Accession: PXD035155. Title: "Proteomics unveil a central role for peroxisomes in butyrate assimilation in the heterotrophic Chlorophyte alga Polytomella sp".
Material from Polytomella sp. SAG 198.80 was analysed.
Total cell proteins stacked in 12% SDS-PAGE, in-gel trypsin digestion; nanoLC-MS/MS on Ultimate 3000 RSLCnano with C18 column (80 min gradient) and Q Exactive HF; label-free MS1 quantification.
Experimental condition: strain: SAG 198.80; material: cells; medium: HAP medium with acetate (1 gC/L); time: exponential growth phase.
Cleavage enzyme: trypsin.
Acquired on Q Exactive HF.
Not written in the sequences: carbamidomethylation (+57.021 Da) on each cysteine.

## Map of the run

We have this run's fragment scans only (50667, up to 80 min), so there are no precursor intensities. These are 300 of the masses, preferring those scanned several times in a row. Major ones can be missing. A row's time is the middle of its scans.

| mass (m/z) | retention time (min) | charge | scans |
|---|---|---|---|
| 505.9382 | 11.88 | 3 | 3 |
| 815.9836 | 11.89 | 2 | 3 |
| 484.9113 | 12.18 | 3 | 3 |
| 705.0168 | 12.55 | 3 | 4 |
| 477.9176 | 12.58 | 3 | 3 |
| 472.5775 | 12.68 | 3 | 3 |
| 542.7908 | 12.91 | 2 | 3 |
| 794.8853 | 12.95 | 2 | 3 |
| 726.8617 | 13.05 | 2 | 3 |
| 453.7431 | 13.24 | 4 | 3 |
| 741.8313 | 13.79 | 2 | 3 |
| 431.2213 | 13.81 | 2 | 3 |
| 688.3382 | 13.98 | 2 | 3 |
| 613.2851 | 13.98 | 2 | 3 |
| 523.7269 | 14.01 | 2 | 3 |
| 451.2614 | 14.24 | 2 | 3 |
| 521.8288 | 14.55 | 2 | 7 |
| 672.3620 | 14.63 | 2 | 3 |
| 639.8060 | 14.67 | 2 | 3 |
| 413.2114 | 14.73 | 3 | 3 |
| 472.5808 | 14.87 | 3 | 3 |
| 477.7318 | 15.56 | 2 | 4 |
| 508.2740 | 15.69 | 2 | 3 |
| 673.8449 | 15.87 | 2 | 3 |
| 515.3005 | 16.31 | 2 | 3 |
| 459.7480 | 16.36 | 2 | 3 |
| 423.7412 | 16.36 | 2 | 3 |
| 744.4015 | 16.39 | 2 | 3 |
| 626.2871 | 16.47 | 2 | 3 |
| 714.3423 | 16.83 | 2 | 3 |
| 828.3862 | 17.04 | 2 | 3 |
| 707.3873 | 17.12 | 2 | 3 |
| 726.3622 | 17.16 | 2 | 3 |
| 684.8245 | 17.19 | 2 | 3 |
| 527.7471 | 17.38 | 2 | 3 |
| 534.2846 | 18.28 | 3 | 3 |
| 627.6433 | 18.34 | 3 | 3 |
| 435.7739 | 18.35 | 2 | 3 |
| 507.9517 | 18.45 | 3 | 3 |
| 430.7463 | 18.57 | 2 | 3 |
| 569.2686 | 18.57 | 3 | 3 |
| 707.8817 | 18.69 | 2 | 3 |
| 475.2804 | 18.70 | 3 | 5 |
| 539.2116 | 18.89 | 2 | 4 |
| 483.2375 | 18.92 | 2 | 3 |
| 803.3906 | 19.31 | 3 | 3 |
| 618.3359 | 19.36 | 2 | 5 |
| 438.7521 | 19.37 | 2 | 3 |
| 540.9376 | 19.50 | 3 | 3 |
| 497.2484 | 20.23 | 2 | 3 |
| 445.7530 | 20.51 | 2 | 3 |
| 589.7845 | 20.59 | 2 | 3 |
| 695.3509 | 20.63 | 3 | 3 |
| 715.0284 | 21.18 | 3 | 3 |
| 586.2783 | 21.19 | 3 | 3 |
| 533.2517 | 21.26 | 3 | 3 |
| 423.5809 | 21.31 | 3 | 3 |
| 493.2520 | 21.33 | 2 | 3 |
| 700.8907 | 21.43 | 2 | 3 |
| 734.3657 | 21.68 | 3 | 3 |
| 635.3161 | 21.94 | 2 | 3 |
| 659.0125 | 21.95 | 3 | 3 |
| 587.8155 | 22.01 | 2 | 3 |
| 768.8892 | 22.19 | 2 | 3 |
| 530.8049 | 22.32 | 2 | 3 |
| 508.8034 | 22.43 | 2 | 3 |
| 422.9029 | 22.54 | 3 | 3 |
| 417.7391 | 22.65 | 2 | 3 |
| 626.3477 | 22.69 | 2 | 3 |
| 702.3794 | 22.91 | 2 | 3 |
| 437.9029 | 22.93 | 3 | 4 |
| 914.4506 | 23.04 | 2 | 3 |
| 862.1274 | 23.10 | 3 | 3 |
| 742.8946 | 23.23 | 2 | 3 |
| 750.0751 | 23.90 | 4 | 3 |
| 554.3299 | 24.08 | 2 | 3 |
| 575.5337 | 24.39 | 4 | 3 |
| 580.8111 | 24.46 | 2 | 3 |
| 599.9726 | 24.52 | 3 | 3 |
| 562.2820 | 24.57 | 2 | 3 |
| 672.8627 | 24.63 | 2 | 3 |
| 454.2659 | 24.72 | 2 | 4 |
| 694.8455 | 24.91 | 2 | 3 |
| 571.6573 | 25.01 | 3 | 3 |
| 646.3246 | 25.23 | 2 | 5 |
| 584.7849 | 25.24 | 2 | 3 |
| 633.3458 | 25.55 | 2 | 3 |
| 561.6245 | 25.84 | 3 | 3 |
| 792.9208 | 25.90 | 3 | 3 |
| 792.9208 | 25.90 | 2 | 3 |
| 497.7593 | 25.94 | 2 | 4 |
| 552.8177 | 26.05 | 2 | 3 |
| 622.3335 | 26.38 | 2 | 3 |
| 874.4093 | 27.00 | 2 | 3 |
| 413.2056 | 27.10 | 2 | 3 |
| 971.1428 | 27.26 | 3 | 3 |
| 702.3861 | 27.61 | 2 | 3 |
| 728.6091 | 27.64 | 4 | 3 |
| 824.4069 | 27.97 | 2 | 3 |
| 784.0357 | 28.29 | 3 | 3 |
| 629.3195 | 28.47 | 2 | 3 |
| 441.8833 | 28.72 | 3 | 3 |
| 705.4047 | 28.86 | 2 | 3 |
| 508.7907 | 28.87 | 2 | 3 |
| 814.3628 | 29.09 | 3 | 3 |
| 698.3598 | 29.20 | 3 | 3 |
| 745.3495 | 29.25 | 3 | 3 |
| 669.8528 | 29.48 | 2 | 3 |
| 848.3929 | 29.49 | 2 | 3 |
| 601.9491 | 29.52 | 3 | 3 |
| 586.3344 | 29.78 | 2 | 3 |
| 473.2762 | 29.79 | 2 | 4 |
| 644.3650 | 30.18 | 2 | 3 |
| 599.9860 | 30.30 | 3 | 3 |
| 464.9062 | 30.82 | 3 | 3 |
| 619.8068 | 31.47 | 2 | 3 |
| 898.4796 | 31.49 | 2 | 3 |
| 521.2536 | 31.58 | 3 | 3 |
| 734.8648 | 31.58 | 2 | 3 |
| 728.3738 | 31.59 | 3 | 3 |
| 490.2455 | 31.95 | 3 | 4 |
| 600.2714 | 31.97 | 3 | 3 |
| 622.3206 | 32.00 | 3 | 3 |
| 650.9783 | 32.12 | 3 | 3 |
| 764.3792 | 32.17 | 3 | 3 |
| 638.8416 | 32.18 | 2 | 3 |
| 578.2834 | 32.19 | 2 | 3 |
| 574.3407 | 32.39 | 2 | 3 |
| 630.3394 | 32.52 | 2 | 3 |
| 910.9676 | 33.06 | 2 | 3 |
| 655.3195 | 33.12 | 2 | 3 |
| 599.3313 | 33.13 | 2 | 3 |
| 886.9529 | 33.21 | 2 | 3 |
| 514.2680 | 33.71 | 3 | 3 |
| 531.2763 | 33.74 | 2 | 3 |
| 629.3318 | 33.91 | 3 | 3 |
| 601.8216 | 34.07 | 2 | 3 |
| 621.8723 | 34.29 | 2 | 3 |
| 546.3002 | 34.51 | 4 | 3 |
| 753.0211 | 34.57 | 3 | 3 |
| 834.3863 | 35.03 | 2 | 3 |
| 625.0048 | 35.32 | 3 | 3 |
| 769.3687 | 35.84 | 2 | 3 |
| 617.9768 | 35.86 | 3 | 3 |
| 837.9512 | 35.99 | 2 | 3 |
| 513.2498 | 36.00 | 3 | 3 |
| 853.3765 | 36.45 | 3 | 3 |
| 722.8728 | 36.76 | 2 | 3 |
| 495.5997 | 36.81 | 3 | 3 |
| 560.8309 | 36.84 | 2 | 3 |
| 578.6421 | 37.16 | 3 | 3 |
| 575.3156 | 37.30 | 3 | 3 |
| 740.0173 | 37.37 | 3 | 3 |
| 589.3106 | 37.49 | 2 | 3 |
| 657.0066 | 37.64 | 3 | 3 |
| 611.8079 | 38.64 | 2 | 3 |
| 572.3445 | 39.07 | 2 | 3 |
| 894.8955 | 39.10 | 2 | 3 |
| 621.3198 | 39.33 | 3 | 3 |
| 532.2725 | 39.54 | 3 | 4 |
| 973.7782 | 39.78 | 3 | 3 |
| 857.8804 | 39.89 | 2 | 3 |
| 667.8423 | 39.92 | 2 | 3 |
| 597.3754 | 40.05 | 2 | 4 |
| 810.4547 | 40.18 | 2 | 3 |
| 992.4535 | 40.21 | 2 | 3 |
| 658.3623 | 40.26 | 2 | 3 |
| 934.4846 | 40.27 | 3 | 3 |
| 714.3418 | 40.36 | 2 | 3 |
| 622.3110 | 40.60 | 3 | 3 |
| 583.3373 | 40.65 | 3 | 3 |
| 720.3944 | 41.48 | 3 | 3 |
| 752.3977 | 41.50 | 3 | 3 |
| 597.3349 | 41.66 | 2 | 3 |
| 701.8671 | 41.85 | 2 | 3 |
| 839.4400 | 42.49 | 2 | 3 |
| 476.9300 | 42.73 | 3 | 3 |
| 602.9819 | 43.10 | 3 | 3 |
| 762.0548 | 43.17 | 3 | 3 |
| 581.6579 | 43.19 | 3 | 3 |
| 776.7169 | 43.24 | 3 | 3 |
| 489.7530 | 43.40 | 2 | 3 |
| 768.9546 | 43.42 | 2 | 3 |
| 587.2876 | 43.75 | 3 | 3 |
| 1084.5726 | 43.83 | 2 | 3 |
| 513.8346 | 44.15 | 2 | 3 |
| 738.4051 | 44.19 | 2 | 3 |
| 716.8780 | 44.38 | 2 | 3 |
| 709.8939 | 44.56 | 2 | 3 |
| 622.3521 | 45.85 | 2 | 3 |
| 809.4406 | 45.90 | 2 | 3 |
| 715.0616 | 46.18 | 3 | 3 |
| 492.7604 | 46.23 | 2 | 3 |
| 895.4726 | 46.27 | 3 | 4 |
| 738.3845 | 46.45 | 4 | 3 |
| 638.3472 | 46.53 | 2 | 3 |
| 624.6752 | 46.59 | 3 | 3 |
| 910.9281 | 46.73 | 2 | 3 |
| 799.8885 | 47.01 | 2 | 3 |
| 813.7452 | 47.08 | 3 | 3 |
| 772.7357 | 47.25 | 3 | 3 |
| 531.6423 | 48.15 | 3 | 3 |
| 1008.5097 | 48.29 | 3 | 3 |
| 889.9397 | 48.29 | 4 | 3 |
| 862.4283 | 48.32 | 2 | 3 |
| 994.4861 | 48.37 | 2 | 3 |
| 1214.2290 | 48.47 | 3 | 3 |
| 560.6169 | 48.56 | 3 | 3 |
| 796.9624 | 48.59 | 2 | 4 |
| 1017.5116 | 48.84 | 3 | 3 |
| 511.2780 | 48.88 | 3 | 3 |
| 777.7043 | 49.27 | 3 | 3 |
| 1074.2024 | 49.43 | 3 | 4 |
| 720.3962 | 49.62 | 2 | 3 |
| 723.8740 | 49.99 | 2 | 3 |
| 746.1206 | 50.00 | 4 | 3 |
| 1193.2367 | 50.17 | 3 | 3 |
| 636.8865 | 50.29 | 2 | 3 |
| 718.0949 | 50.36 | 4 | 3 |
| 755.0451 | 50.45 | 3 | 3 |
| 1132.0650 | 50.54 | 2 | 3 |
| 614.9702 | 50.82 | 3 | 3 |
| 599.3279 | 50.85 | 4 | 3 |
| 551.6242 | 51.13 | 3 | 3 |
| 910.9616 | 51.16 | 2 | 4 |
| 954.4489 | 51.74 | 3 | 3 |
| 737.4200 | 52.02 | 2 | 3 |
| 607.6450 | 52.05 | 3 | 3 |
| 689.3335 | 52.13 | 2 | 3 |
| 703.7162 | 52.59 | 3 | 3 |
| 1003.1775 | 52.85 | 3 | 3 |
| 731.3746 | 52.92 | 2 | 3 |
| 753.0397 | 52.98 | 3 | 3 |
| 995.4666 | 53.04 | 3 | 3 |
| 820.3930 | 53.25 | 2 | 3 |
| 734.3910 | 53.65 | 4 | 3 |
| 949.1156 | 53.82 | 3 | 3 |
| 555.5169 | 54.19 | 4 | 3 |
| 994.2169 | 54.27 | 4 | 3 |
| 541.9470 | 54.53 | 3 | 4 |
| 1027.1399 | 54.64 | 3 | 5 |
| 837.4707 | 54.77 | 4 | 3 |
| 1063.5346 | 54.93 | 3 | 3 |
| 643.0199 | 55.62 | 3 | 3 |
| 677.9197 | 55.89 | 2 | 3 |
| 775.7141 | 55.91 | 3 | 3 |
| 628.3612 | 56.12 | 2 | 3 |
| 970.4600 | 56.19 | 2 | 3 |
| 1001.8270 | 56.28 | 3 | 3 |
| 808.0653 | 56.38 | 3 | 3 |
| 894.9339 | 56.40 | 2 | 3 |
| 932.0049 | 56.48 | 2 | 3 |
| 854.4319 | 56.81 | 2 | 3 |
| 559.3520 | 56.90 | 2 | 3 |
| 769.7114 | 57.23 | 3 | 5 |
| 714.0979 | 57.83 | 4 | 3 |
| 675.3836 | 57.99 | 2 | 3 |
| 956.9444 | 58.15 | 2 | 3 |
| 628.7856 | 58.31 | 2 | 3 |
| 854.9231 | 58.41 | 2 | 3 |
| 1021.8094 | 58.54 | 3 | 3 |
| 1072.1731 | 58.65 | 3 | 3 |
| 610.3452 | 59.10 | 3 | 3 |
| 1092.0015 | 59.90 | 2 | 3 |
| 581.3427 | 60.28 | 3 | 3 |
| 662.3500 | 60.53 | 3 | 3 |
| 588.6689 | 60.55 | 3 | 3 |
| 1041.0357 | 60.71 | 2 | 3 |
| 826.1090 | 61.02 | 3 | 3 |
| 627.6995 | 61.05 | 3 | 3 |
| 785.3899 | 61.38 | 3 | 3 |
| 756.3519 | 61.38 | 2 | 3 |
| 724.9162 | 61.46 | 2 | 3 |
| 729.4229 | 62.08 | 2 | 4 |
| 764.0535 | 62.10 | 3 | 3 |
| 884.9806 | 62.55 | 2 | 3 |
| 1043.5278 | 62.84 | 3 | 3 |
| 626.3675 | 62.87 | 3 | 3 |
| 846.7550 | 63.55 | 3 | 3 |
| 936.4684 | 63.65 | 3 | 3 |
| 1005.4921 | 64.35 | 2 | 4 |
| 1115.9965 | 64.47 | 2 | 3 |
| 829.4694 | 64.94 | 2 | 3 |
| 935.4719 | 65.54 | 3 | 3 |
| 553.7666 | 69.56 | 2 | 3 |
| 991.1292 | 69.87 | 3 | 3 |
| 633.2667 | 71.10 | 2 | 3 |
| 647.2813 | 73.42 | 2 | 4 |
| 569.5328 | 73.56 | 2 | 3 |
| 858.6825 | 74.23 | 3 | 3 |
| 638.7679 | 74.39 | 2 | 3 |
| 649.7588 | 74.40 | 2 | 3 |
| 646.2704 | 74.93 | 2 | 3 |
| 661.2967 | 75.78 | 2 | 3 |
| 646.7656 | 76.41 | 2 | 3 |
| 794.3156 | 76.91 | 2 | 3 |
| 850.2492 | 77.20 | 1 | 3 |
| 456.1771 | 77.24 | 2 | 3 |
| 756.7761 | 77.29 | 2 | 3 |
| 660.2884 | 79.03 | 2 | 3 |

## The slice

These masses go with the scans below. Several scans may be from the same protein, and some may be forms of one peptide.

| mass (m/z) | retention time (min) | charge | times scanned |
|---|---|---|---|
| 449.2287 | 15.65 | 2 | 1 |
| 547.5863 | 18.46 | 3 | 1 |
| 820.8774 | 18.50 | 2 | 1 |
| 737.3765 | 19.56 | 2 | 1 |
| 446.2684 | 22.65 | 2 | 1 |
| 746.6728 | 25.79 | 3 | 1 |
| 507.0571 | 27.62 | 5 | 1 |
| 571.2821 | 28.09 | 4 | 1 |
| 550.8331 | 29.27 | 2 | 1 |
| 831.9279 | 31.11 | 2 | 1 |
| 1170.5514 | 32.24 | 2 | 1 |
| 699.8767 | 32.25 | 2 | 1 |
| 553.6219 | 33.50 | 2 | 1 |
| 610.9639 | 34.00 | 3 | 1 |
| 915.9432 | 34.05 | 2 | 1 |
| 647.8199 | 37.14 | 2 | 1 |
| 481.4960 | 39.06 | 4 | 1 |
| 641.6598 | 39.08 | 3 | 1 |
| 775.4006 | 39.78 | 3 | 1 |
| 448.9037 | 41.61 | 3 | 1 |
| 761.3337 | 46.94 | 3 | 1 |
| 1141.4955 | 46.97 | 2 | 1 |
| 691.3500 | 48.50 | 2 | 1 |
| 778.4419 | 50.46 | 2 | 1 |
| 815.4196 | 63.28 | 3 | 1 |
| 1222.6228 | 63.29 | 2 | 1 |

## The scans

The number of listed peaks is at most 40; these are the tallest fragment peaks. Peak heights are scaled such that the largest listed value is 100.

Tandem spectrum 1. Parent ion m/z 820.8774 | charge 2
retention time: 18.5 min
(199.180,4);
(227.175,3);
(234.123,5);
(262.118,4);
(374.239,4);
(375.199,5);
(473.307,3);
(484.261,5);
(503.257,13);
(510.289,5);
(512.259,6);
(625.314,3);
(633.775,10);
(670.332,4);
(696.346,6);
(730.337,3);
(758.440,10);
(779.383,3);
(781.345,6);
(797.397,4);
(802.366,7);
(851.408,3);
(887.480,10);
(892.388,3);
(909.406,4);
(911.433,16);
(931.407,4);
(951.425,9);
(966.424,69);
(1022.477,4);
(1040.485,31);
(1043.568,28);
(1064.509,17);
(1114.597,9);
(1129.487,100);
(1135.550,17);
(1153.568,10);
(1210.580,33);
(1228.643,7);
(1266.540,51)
Match: NFLHYGQYDQAER [near certain, 99%]
Source protein: PCI domain-containing protein (PPAR00522_LOCUS6434, A0A7S0UV71, Polytomella parva)
What each peak is:
234.123	a2
262.118	b2
375.199	b3
484.261	a4
503.257	y4
512.259	b4
633.775	b10++
781.345	y6
892.388	y7-NH3
909.406	y7
966.424	y8
1129.487	y9
1266.540	b10
Probable second peptide in the scan: IIANNAGVEGEVVVQK (2+), giving b2 227.175, y3 374.239, y4 473.307, y7 758.440, y8 887.480, y10 1043.568, y12 1228.643

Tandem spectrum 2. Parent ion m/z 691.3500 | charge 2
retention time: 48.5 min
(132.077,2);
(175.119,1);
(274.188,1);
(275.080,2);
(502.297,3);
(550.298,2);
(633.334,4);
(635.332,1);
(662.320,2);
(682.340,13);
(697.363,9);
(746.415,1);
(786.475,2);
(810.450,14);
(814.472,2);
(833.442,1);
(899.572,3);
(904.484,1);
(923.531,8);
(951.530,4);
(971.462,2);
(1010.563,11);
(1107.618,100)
Match: NCPSILFFEVR [near certain, 99%]
Source protein: Brix domain-containing protein (PPAR00522_LOCUS21075, A0A7S0VNY4, Polytomella parva)
What each peak is:
175.119	y1
274.188	y2
275.080	b2
550.298	y4
682.340	p-H2O++
697.363	y5
810.450	y6
923.531	y7
1010.563	y8
1107.618	y9

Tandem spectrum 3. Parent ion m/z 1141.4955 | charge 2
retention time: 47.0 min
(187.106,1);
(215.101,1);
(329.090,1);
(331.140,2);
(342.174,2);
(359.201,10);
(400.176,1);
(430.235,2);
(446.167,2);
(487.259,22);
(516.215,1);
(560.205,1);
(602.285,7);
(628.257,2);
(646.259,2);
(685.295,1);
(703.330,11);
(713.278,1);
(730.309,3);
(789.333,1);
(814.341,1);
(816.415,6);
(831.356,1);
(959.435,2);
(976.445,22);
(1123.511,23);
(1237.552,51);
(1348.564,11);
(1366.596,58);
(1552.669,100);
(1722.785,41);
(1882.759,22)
Match: DVGQCGLWENFCLTDGAPSR [near certain, 99%]
Source protein: Uncharacterized protein (PPAR00522_LOCUS1802, A0A7S0UKM7, Polytomella parva)
What each peak is:
187.106	a2
215.101	b2
331.140	int CGL
342.174	y3-NH3
359.201	y3
400.176	b4
430.235	y4
487.259	y5
560.205	b5
602.285	y6
703.330	y7
713.278	b7-NH3
730.309	b7
816.415	y8
976.445	y9
1123.511	y10
1237.552	y11
1366.596	y12
1552.669	y13
1722.785	y15

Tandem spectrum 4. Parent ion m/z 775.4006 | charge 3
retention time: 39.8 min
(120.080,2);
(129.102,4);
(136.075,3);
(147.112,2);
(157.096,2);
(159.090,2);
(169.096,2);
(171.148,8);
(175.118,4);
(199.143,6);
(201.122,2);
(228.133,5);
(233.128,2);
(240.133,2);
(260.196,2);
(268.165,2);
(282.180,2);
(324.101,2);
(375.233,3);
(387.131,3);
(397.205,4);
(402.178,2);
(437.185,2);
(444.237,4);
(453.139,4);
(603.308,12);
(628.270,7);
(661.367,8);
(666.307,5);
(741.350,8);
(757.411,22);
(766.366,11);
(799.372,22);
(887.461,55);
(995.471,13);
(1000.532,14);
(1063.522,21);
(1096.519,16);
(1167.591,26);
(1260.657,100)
Match: VVATLCYEKPYLPECLQLK [very likely, 90%]
Source protein: Uncharacterized protein (PPAR00522_LOCUS1802, A0A7S0UKM7, Polytomella parva)
What each peak is:
129.102	y1-H2O
136.075	imm. Y
147.112	y1
171.148	a2
199.143	b2
260.196	y2
324.101	int CY
387.131	int PEC
402.178	int CLQ
437.185	int LCY
444.237	y7++
453.139	int CYE
628.270	int PECLQ
661.367	y5
887.461	y7
1063.522	y17++
1260.657	y10
Probable second peptide in the scan: TYTNAGSVPYGGDGFVEVLATTQYPHGHR (4+), giving y1 175.118, y5 603.308, y6 766.366, y8 995.471, y9 1096.519

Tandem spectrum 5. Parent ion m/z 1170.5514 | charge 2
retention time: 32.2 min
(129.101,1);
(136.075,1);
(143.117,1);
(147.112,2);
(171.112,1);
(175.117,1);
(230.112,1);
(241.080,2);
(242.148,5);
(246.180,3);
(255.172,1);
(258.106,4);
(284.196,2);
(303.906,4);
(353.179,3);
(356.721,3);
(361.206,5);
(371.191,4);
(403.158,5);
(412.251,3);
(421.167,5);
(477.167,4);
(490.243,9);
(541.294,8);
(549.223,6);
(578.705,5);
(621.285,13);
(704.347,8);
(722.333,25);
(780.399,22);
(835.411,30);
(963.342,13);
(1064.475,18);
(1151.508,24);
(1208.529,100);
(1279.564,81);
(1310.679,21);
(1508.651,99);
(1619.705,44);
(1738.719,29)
Match: GIIQEYQTQAGSGGDITMEDVK [near certain, 99%]
Source protein: PCI domain-containing protein (PPAR00522_LOCUS6434, A0A7S0UV71, Polytomella parva)
What each peak is:
129.101	y1-H2O
136.075	imm. Y
143.117	a2
147.112	y1
171.112	b2
230.112	int QT
242.148	int IQ
246.180	y2
258.106	int QE
284.196	b3
353.179	int IQE-H2O
361.206	y3
371.191	int IQE
403.158	int QEY-H2O
412.251	b4
421.167	int QEY
490.243	y4
541.294	b5
549.223	int QEYQ
621.285	y5
704.347	b6
722.333	y6
835.411	y7
1064.475	y10
1151.508	y11
1208.529	y12
1279.564	y13
1508.651	y15
1619.705	y16-NH3

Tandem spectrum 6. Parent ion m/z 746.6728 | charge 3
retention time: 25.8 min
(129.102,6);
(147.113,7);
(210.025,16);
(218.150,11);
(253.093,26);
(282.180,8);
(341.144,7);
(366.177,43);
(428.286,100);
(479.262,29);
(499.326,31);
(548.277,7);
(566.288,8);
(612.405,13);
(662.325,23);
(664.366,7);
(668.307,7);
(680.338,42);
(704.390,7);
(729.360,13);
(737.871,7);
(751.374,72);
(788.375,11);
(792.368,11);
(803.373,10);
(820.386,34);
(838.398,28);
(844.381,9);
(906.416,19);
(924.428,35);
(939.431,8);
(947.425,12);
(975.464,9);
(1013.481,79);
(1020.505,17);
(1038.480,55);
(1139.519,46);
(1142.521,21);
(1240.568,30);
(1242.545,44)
Match: TSGSADVYLTTEPQEAFHER [toss-up, 60%]
Source protein: PCI domain-containing protein (PPAR00522_LOCUS6434, A0A7S0UV71, Polytomella parva), if the peptide is right
What each peak is:
729.360	y12++
788.375	y6
1013.481	y8
1142.521	y9

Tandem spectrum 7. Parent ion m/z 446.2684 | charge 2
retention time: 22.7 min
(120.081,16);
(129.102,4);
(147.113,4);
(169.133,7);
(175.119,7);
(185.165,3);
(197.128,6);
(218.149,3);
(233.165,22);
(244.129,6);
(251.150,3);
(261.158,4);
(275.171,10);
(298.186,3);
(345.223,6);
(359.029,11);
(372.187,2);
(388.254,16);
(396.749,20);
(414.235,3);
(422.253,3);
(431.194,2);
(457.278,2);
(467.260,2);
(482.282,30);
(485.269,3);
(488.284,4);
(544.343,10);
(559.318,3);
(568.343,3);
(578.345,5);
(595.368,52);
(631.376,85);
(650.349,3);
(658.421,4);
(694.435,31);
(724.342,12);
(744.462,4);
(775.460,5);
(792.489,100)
Match: FISGVLGAK [near certain, 99%]
Source protein: Major facilitator superfamily (MFS) profile domain-containing protein (PPAR00522_LOCUS10507, A0A7S0V090, Polytomella parva)
What each peak is:
120.081	imm. F
129.102	y1-H2O
147.113	y1
218.149	y2
233.165	a2
244.129	int SGV
261.158	b2
275.171	y3
388.254	y4
544.343	y6
631.376	y7
744.462	y8

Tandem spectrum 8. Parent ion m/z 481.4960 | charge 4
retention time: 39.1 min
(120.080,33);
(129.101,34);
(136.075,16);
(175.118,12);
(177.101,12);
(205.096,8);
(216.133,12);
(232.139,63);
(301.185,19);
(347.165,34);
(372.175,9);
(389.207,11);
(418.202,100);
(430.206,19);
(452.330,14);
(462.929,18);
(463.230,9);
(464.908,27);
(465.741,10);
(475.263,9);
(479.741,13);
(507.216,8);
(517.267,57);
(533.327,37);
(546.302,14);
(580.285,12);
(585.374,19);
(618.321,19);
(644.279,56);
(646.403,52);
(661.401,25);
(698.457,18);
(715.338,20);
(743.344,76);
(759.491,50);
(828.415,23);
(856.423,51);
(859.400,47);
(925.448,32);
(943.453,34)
Match: SKPFFDHVLSFTVADGR [near certain, 99%]
Source protein: Brix domain-containing protein (PPAR00522_LOCUS21075, A0A7S0VNY4, Polytomella parva)
What each peak is:
120.080	imm. F
175.118	y1
216.133	b2
232.139	y2
347.165	y3
418.202	y4
430.206	b7++
479.741	b8++
517.267	y5
618.321	y6
644.279	int PFFDH
743.344	int PFFDHV
859.400	b7

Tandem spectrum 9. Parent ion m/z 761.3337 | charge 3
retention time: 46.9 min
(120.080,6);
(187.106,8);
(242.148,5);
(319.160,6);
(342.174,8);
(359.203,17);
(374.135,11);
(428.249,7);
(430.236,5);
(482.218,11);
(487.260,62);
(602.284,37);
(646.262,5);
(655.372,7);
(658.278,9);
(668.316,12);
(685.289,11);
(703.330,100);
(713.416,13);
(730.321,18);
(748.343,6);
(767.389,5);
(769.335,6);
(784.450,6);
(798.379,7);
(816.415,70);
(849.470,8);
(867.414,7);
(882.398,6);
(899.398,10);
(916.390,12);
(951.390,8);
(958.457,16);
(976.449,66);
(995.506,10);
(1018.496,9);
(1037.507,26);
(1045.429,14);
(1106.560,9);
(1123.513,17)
Same neutral mass as scan 3, at another charge and at about the same time. Shared peaks include that scan's y3, y4, y5, y6, y7, y8, y9 and y10.
Match: DVGQCGLWENFCLTDGAPSR [near certain, 99%]
Source protein: Uncharacterized protein (PPAR00522_LOCUS1802, A0A7S0UKM7, Polytomella parva)
What each peak is:
120.080	imm. F
187.106	a2
342.174	y3-NH3
359.203	y3
430.236	y4
487.260	y5
602.284	y6
703.330	y7
730.321	b7
816.415	y8
916.390	b8
976.449	y9
1045.429	b9
1123.513	y10

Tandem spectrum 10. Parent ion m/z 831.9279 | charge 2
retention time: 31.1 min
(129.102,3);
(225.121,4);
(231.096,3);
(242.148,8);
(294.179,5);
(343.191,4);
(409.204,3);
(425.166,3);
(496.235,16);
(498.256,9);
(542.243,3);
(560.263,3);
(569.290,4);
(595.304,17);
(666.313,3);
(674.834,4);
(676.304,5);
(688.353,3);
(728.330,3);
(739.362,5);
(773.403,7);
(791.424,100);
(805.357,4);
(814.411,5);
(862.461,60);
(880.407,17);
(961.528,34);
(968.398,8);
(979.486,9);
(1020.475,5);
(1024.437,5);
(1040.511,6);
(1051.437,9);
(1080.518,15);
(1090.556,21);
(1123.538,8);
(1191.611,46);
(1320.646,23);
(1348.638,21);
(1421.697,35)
Match: LQTETEVAPVVSDFK [near certain, 99%]
Source protein: Brix domain-containing protein (PPAR00522_LOCUS21075, A0A7S0VNY4, Polytomella parva)
What each peak is:
129.102	y1-H2O
225.121	b2-NH3
231.096	int TE
242.148	b2
294.179	y2
343.191	b3
409.204	y3
496.235	y4
595.304	y5
773.403	y7-H2O
791.424	y7
862.461	y8
961.528	y9
1090.556	y10
1191.611	y11
1320.646	y12
1421.697	y13

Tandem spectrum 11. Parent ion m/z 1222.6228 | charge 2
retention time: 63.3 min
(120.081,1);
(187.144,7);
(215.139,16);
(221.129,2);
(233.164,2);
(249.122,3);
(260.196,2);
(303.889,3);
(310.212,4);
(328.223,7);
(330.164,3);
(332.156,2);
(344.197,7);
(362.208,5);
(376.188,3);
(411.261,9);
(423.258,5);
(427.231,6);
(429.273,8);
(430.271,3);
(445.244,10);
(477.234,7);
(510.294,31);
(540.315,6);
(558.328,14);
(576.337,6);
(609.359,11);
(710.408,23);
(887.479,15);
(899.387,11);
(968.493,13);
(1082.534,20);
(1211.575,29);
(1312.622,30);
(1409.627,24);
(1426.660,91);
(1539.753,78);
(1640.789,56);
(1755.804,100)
Match: TLLTFLDTLNTENEETVSYLK [near certain, 99%]
Source protein: PCI domain-containing protein (PPAR00522_LOCUS6434, A0A7S0UV71, Polytomella parva)
What each peak is:
120.081	imm. F
187.144	a2
215.139	b2
221.129	int TF-CO
249.122	int TF
260.196	y2
310.212	b3-H2O
328.223	b3
330.164	int LDT
344.197	int LTF-H2O
362.208	int LTF
376.188	int FLD
411.261	b4-H2O
423.258	y3
429.273	b4
477.234	int TFLD
510.294	y4
558.328	b5-H2O
576.337	b5
609.359	y5
710.408	y6
887.479	b8-H2O
968.493	y8
1082.534	y9
1211.575	y10
1312.622	y11
1409.627	y12-NH3
1426.660	y12
1539.753	y13
1640.789	y14
1755.804	y15

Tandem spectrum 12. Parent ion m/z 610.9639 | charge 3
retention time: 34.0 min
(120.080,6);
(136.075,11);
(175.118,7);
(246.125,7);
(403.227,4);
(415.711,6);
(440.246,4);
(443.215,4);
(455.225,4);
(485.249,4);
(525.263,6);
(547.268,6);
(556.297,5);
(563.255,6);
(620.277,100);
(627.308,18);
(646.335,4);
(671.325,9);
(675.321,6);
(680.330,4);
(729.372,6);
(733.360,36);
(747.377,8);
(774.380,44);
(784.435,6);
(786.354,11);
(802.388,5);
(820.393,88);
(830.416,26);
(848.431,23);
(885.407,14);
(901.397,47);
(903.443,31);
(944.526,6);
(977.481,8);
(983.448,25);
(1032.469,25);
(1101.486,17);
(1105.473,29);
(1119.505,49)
Match: CLKPFTTYSLGCLDR [near certain, 99%]
Source protein: Uncharacterized protein (PPAR00522_LOCUS1802, A0A7S0UKM7, Polytomella parva)
What each peak is:
120.080	imm. F
136.075	imm. Y
175.118	y1
246.125	a2
403.227	y3
415.711	b7-H2O++
563.255	y4
620.277	y5
646.335	b5
729.372	b6-H2O
733.360	y6
747.377	b6
802.388	y7-H2O
820.393	y7
830.416	b7-H2O
848.431	b7
983.448	y8

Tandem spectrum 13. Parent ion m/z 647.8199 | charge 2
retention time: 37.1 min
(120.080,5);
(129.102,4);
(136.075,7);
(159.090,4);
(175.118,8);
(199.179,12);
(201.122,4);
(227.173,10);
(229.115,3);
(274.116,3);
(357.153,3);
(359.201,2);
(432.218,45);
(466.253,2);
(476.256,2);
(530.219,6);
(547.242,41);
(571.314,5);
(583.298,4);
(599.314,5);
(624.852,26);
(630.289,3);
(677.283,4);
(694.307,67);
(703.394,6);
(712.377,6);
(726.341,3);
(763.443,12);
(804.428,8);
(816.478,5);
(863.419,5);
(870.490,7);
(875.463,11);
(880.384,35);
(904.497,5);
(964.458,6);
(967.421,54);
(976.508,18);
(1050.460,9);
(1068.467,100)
Match: ILTSWFN[+0.9840]GAER [near certain, 99%]
Source protein: Major facilitator superfamily (MFS) profile domain-containing protein (PPAR00522_LOCUS10507, A0A7S0V090, Polytomella parva)
What each peak is:
120.080	imm. F
159.090	imm. W
175.118	y1
199.179	a2
227.173	b2
274.116	int SW
432.218	y4
530.219	y5-NH3
547.242	y5
677.283	y6-NH3
694.307	y6
863.419	b7
880.384	y7
967.421	y8
1050.460	y9-H2O
1068.467	y9

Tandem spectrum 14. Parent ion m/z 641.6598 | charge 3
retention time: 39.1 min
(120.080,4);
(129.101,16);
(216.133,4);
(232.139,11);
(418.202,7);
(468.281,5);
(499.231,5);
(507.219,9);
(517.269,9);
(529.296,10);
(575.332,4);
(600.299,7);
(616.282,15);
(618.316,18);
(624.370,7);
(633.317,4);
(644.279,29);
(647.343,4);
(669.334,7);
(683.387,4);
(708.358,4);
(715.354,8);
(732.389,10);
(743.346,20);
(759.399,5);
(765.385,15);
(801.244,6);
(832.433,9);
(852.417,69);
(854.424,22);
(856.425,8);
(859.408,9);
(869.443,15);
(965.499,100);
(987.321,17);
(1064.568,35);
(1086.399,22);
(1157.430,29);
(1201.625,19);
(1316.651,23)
Same neutral mass as scan 8, at another charge and at about the same time. Recurring here: scan 8's b2, b7, y2, y4, y5 and y6.
Match: SKPFFDHVLSFTVADGR [near certain, 99%]
Source protein: Brix domain-containing protein (PPAR00522_LOCUS21075, A0A7S0VNY4, Polytomella parva)
What each peak is:
120.080	imm. F
216.133	b2
232.139	y2
418.202	y4
507.219	int PFFD
517.269	y5
618.316	y6
644.279	int PFFDH
743.346	int PFFDHV
765.385	y7
852.417	y8
854.424	y15++
859.408	b7
965.499	y9
1064.568	y10
1201.625	y11
1316.651	y12

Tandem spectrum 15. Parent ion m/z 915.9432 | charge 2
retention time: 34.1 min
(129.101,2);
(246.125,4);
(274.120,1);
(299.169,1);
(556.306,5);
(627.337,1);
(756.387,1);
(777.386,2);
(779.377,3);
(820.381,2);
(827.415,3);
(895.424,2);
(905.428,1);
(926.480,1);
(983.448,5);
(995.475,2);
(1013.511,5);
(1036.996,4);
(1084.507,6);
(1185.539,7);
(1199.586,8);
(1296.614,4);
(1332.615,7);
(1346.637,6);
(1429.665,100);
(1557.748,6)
Match: CLKPFTTYSLGCLDR [very likely, 90%]
Source protein: Uncharacterized protein (PPAR00522_LOCUS1802, A0A7S0UKM7, Polytomella parva)
What each peak is:
246.125	a2
274.120	b2
779.377	y13++
820.381	b14-NH3++
827.415	y14-NH3++
983.448	y8
1084.507	y9
1185.539	y10
1332.615	y11
1429.665	y12
1557.748	y13

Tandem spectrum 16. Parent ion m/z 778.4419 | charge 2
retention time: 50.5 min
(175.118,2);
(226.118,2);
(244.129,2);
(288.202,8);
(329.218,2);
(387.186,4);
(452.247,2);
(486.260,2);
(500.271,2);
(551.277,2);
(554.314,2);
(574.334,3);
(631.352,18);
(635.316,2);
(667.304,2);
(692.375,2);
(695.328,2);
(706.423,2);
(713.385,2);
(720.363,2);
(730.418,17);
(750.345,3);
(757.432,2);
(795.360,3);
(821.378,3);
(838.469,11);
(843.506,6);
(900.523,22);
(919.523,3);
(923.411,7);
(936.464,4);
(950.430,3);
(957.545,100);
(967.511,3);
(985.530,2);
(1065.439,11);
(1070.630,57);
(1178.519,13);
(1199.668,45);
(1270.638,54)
Match: VSGLELGGLVGSLAAGR [near certain, 99%]
Source protein: Major facilitator superfamily (MFS) profile domain-containing protein (PPAR00522_LOCUS10507, A0A7S0V090, Polytomella parva)
What each peak is:
175.118	y1
226.118	b3-H2O
244.129	b3
387.186	int SGLE
486.260	b5
574.334	y6
631.352	y7
713.385	b8
730.418	y8
843.506	y9
900.523	y10
957.545	y11
1070.630	y12
1199.668	y13
Probable second peptide in the scan: MFVLDEADEMLSR (2+), giving y5 635.316, y6 750.345, y7 821.378, y8 950.430

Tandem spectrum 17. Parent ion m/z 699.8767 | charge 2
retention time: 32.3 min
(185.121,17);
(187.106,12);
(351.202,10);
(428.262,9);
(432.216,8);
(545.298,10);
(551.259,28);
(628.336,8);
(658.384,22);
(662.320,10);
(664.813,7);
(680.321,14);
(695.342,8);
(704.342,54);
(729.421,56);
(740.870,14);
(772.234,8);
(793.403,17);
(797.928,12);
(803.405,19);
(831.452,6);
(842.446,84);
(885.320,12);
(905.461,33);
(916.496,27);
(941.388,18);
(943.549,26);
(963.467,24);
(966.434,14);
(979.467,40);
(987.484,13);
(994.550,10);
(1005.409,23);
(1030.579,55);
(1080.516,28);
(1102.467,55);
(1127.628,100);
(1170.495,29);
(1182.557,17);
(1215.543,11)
Match: EAAPSTLALLQER [near certain, 99%]
Source protein: Dynamin-type G domain-containing protein (PPAR00522_LOCUS19415, A0A7S0YQH6, Polytomella parva)
What each peak is:
432.216	y3
545.298	y4
658.384	y5
729.421	y6
943.549	y8
1030.579	y9
1127.628	y10

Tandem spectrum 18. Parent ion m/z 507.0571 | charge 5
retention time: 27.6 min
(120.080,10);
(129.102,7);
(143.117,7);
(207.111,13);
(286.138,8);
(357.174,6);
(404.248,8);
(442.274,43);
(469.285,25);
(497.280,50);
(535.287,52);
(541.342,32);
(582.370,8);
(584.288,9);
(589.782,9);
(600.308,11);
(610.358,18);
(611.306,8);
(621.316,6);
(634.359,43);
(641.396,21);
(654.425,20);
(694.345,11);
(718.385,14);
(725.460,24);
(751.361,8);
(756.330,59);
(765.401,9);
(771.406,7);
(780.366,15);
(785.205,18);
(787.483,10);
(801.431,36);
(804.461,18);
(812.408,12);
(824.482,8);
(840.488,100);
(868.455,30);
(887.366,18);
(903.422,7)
Match: GSRPVLSFDANFDKEPHLQVM[+15.9949]K [very likely, 90%]
Source protein: Brix domain-containing protein (PPAR00522_LOCUS21075, A0A7S0VNY4, Polytomella parva)
What each peak is:
120.080	imm. F
129.102	y1-H2O
469.285	a5
497.280	b5
610.358	b6
694.345	y11++
751.361	y12++
771.406	y6
804.461	y7-CH4SO
868.455	y7

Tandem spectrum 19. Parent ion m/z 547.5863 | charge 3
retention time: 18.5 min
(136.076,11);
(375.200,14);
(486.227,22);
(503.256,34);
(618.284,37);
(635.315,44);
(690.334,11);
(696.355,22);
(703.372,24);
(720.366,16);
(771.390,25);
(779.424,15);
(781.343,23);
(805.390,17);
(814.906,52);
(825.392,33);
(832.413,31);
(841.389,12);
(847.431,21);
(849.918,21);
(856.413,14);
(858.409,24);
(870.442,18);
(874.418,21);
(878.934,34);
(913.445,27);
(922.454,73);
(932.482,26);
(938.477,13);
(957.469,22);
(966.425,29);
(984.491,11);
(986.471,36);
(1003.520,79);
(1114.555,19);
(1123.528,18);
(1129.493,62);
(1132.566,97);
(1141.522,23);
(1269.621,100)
Same neutral mass as scan 1, at another charge and at about the same time. The peaks in common include that scan's b3, y4, y6, y8 and y9.
Match: NFLHYGQYDQAER [near certain, 99%]
Source protein: PCI domain-containing protein (PPAR00522_LOCUS6434, A0A7S0UV71, Polytomella parva)
What each peak is:
136.076	imm. Y
375.200	b3
486.227	y4-NH3
503.256	y4
618.284	y5
690.334	y11++
781.343	y6
966.425	y8
1129.493	y9

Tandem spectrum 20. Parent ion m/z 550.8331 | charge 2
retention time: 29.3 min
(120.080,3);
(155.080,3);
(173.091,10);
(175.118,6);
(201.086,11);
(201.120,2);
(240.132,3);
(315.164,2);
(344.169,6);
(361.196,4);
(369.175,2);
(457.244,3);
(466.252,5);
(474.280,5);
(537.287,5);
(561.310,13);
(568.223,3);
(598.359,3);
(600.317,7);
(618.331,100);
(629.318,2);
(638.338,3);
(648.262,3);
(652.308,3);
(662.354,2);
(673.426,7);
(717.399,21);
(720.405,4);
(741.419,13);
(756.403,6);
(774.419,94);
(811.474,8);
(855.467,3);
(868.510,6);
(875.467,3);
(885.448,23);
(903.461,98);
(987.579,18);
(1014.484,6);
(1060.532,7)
Match: ISGGISNILVK [very likely, 90%]
Source protein: ethanolamine kinase (PPAR00522_LOCUS21396, A0A7S0VNF9, Polytomella parva)
What each peak is:
201.120	b2
240.132	b3-H2O
315.164	b4
629.318	b7
673.426	y6
987.579	y10

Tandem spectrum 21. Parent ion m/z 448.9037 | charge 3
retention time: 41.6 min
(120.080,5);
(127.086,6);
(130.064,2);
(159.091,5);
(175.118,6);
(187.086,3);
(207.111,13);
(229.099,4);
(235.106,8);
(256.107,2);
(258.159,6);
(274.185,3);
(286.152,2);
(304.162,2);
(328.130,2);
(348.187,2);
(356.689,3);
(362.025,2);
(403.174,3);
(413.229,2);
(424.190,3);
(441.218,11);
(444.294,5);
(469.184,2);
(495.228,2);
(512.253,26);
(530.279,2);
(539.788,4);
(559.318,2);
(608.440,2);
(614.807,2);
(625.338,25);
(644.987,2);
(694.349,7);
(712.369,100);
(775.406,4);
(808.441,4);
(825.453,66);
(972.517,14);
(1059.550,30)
Match: VWSFLSLAHER [near certain, 99%]
Source protein: PCI domain-containing protein (PPAR00522_LOCUS6434, A0A7S0UV71, Polytomella parva)
What each peak is:
120.080	imm. F
159.091	imm. W
175.118	y1
207.111	int SF-CO
235.106	int SF
258.159	a2
286.152	b2
304.162	y2
348.187	int SFL
356.689	y6++
413.229	y7++
424.190	y3-NH3
441.218	y3
495.228	y4-NH3
512.253	y4
530.279	y9++
614.807	y10-NH3++
625.338	y5
712.369	y6
825.453	y7
972.517	y8
1059.550	y9

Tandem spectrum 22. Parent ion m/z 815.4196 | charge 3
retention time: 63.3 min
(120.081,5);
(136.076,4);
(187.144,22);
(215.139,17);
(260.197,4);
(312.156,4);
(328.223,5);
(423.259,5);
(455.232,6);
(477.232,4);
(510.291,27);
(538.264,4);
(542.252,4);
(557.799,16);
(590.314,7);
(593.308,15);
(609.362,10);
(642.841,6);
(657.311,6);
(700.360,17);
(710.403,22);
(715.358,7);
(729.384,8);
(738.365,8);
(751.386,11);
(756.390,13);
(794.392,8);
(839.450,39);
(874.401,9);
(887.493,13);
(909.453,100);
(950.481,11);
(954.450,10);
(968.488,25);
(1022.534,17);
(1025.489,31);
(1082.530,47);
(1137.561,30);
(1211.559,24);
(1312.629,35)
Same neutral mass as scan 11, in a different charge state and at about the same time. The peaks in common include scan 11's y2, y3, y4, y5, y6, y8, y9 and y11.
Match: TLLTFLDTLNTENEETVSYLK [near certain, 99%]
Source protein: PCI domain-containing protein (PPAR00522_LOCUS6434, A0A7S0UV71, Polytomella parva)
What each peak is:
120.081	imm. F
136.076	imm. Y
187.144	a2
215.139	b2
260.197	y2
328.223	b3
423.259	y3
477.232	int TFLD
510.291	y4
609.362	y5
710.403	y6
839.450	y7
887.493	b8-H2O
950.481	y8-H2O
968.488	y8
1082.530	y9
1312.629	y11

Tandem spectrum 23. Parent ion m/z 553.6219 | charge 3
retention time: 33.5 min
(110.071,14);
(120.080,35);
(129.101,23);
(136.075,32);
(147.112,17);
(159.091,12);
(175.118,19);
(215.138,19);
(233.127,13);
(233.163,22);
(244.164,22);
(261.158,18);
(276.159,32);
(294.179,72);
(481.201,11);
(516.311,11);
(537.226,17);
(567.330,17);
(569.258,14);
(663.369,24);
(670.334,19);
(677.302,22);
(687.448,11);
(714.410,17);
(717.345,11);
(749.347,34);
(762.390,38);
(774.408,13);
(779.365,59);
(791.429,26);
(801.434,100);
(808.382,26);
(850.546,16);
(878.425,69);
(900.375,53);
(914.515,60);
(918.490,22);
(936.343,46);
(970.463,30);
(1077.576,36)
Match: ENLQPYISFHAALR [very likely, 90%]
Source protein: Dynamin-type G domain-containing protein (PPAR00522_LOCUS19415, A0A7S0YQH6, Polytomella parva)
What each peak is:
110.071	imm. H
120.080	imm. F
136.075	imm. Y
175.118	y1
567.330	y5
801.434	y7
914.515	y8
1077.576	y9

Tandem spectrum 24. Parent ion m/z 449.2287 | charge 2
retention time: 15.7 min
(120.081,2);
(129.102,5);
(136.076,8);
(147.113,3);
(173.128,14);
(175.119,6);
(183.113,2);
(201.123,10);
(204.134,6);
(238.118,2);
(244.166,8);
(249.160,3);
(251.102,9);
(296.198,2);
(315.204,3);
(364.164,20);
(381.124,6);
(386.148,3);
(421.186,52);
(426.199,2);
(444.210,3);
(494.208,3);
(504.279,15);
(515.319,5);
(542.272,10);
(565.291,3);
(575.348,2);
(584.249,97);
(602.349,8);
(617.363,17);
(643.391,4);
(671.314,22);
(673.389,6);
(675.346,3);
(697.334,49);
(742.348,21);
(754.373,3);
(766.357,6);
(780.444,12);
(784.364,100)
Match: ISLYGCGK [near certain, 99%]
Source protein: Uncharacterized protein (PPAR00522_LOCUS1802, A0A7S0UKM7, Polytomella parva)
What each peak is:
129.102	y1-H2O
136.076	imm. Y
147.113	y1
173.128	a2
183.113	b2-H2O
201.123	b2
204.134	y2
296.198	b3-H2O
364.164	y3
381.124	int YGC
421.186	y4
494.208	int LYGC
584.249	y5
697.334	y6
766.357	y7-H2O
784.364	y7
Probable second peptide in the scan: VTGGEVGAASSLAPK (3+), giving y2 244.166, y3 315.204, b5 444.210, y5 515.319, y6 602.349, y7 673.389

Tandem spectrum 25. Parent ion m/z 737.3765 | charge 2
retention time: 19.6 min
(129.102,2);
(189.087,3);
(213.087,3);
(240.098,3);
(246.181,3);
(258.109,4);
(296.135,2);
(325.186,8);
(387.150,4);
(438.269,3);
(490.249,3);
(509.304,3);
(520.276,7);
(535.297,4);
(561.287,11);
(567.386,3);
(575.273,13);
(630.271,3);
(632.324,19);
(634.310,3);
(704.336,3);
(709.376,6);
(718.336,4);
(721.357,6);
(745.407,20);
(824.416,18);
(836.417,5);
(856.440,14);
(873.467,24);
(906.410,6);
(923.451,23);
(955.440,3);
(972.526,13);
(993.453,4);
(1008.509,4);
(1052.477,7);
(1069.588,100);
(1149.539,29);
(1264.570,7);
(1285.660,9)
Match: TSSEPVQLAAEDVK [near certain, 99%]
Source protein: PCI domain-containing protein (PPAR00522_LOCUS6434, A0A7S0UV71, Polytomella parva)
What each peak is:
129.102	y1-H2O
189.087	b2
246.181	y2
258.109	b3-H2O
325.186	int PVQ
387.150	b4-H2O
438.269	int PVQL
490.249	y4
509.304	int PVQLA
535.297	y10++
561.287	y5
632.324	y6
745.407	y7
824.416	b8-H2O
856.440	y8-NH3
873.467	y8
972.526	y9
1069.588	y10
1285.660	y12
Probable second peptide in the scan: LPDPESTTNPEFK (2+), giving y4 520.276, y7 836.417, b9 955.440, y10 1149.539, y11 1264.570

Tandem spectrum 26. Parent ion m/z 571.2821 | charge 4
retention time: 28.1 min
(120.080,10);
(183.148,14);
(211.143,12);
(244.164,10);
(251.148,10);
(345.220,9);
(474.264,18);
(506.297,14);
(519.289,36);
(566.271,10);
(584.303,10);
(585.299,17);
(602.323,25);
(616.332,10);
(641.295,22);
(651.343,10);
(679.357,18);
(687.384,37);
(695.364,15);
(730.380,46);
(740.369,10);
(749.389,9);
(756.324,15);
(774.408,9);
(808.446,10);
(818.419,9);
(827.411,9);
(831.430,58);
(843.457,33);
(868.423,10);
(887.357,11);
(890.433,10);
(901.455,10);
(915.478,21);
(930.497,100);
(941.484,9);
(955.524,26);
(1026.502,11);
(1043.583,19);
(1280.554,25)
Match: IHLGDTPHTLTNDDFQELGR selected as M+3 [likely, 80%]; alternatively IHLGDTPHTLTN[+0.9840]DDFQELGR selected as M+2 [long shot, 5%]
Source protein: vesicle-fusing ATPase (PPAR00522_LOCUS14948, A0A7S0V592, Polytomella parva)
What each peak is (first sequence):
120.080	imm. F
251.148	b2
345.220	y3
474.264	y4
566.271	p-NH3++++
585.299	y5-NH3
602.323	y5
749.389	y6

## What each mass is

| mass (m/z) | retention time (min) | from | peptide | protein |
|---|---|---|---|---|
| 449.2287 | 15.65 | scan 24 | ISLYGCGK | Uncharacterized protein (A0A7S0UKM7) |
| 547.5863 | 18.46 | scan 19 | NFLHYGQYDQAER | PCI domain-containing protein (A0A7S0UV71) |
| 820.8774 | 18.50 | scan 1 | NFLHYGQYDQAER | PCI domain-containing protein (A0A7S0UV71) |
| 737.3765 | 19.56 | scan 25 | TSSEPVQLAAEDVK | PCI domain-containing protein (A0A7S0UV71) |
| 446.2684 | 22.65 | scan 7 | FISGVLGAK | Major facilitator superfamily (MFS) profile domain-containing protein (A0A7S0V090) |
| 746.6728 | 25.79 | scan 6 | TSGSADVYLTTEPQEAFHER (uncertain) | PCI domain-containing protein (A0A7S0UV71), if the peptide is right |
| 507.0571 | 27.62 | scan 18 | GSRPVLSFDANFDKEPHLQVM[+15.9949]K | Brix domain-containing protein (A0A7S0VNY4) |
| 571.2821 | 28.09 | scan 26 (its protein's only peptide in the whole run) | IHLGDTPHTLTNDDFQELGR selected as M+3 (uncertain) | vesicle-fusing ATPase (A0A7S0V592) (rests on one peptide) |
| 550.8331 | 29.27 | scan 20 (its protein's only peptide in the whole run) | ISGGISNILVK | ethanolamine kinase (A0A7S0VNF9) (rests on one peptide) |
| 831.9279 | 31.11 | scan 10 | LQTETEVAPVVSDFK | Brix domain-containing protein (A0A7S0VNY4) |
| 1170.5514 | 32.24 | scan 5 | GIIQEYQTQAGSGGDITMEDVK | PCI domain-containing protein (A0A7S0UV71) |
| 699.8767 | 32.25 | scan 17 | EAAPSTLALLQER | Dynamin-type G domain-containing protein (A0A7S0YQH6) |
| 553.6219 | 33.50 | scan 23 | ENLQPYISFHAALR | Dynamin-type G domain-containing protein (A0A7S0YQH6) |
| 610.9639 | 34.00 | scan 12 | CLKPFTTYSLGCLDR | Uncharacterized protein (A0A7S0UKM7) |
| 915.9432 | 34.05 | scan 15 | CLKPFTTYSLGCLDR | Uncharacterized protein (A0A7S0UKM7) |
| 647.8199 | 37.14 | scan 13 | ILTSWFN[+0.9840]GAER | Major facilitator superfamily (MFS) profile domain-containing protein (A0A7S0V090) |
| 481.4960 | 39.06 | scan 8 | SKPFFDHVLSFTVADGR | Brix domain-containing protein (A0A7S0VNY4) |
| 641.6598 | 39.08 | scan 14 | SKPFFDHVLSFTVADGR | Brix domain-containing protein (A0A7S0VNY4) |
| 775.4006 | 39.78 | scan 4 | VVATLCYEKPYLPECLQLK | Uncharacterized protein (A0A7S0UKM7) |
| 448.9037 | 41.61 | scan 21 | VWSFLSLAHER | PCI domain-containing protein (A0A7S0UV71) |
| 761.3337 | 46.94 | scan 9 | DVGQCGLWENFCLTDGAPSR | Uncharacterized protein (A0A7S0UKM7) |
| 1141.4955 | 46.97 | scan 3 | DVGQCGLWENFCLTDGAPSR | Uncharacterized protein (A0A7S0UKM7) |
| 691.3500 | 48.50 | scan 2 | NCPSILFFEVR | Brix domain-containing protein (A0A7S0VNY4) |
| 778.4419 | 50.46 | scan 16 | VSGLELGGLVGSLAAGR | Major facilitator superfamily (MFS) profile domain-containing protein (A0A7S0V090) |
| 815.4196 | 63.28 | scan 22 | TLLTFLDTLNTENEETVSYLK | PCI domain-containing protein (A0A7S0UV71) |
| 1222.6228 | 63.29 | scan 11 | TLLTFLDTLNTENEETVSYLK | PCI domain-containing protein (A0A7S0UV71) |

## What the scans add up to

- Scans 1, 5, 11, 19, 21, 22 and 25: 5 peptides of PCI domain-containing protein (PPAR00522_LOCUS6434, A0A7S0UV71, Polytomella parva). These scans cover residues 69-125, 218-228 and 265-277 of its 633 residues. Scan 6 may belong here too.
- Scans 2, 8, 10, 14 and 18: 4 peptides of Brix domain-containing protein (PPAR00522_LOCUS21075, A0A7S0VNY4, Polytomella parva). These scans cover residues 22-36, 90-100, 140-161 and 177-193 of its 262 residues.
- Scans 3, 4, 9, 12, 15 and 24: 4 peptides of Uncharacterized protein (PPAR00522_LOCUS1802, A0A7S0UKM7, Polytomella parva). These scans cover residues 92-110, 158-165 and 171-205 of its 347 residues.
- Scans 7, 13 and 16: 3 peptides of Major facilitator superfamily (MFS) profile domain-containing protein (PPAR00522_LOCUS10507, A0A7S0V090, Polytomella parva). These scans cover residues 211-219, 270-280 and 433-449 of its 598 residues.
- Scans 17 and 23: 2 peptides of Dynamin-type G domain-containing protein (PPAR00522_LOCUS19415, A0A7S0YQH6, Polytomella parva). These scans cover residues 359-371 and 553-566 of its 882 residues.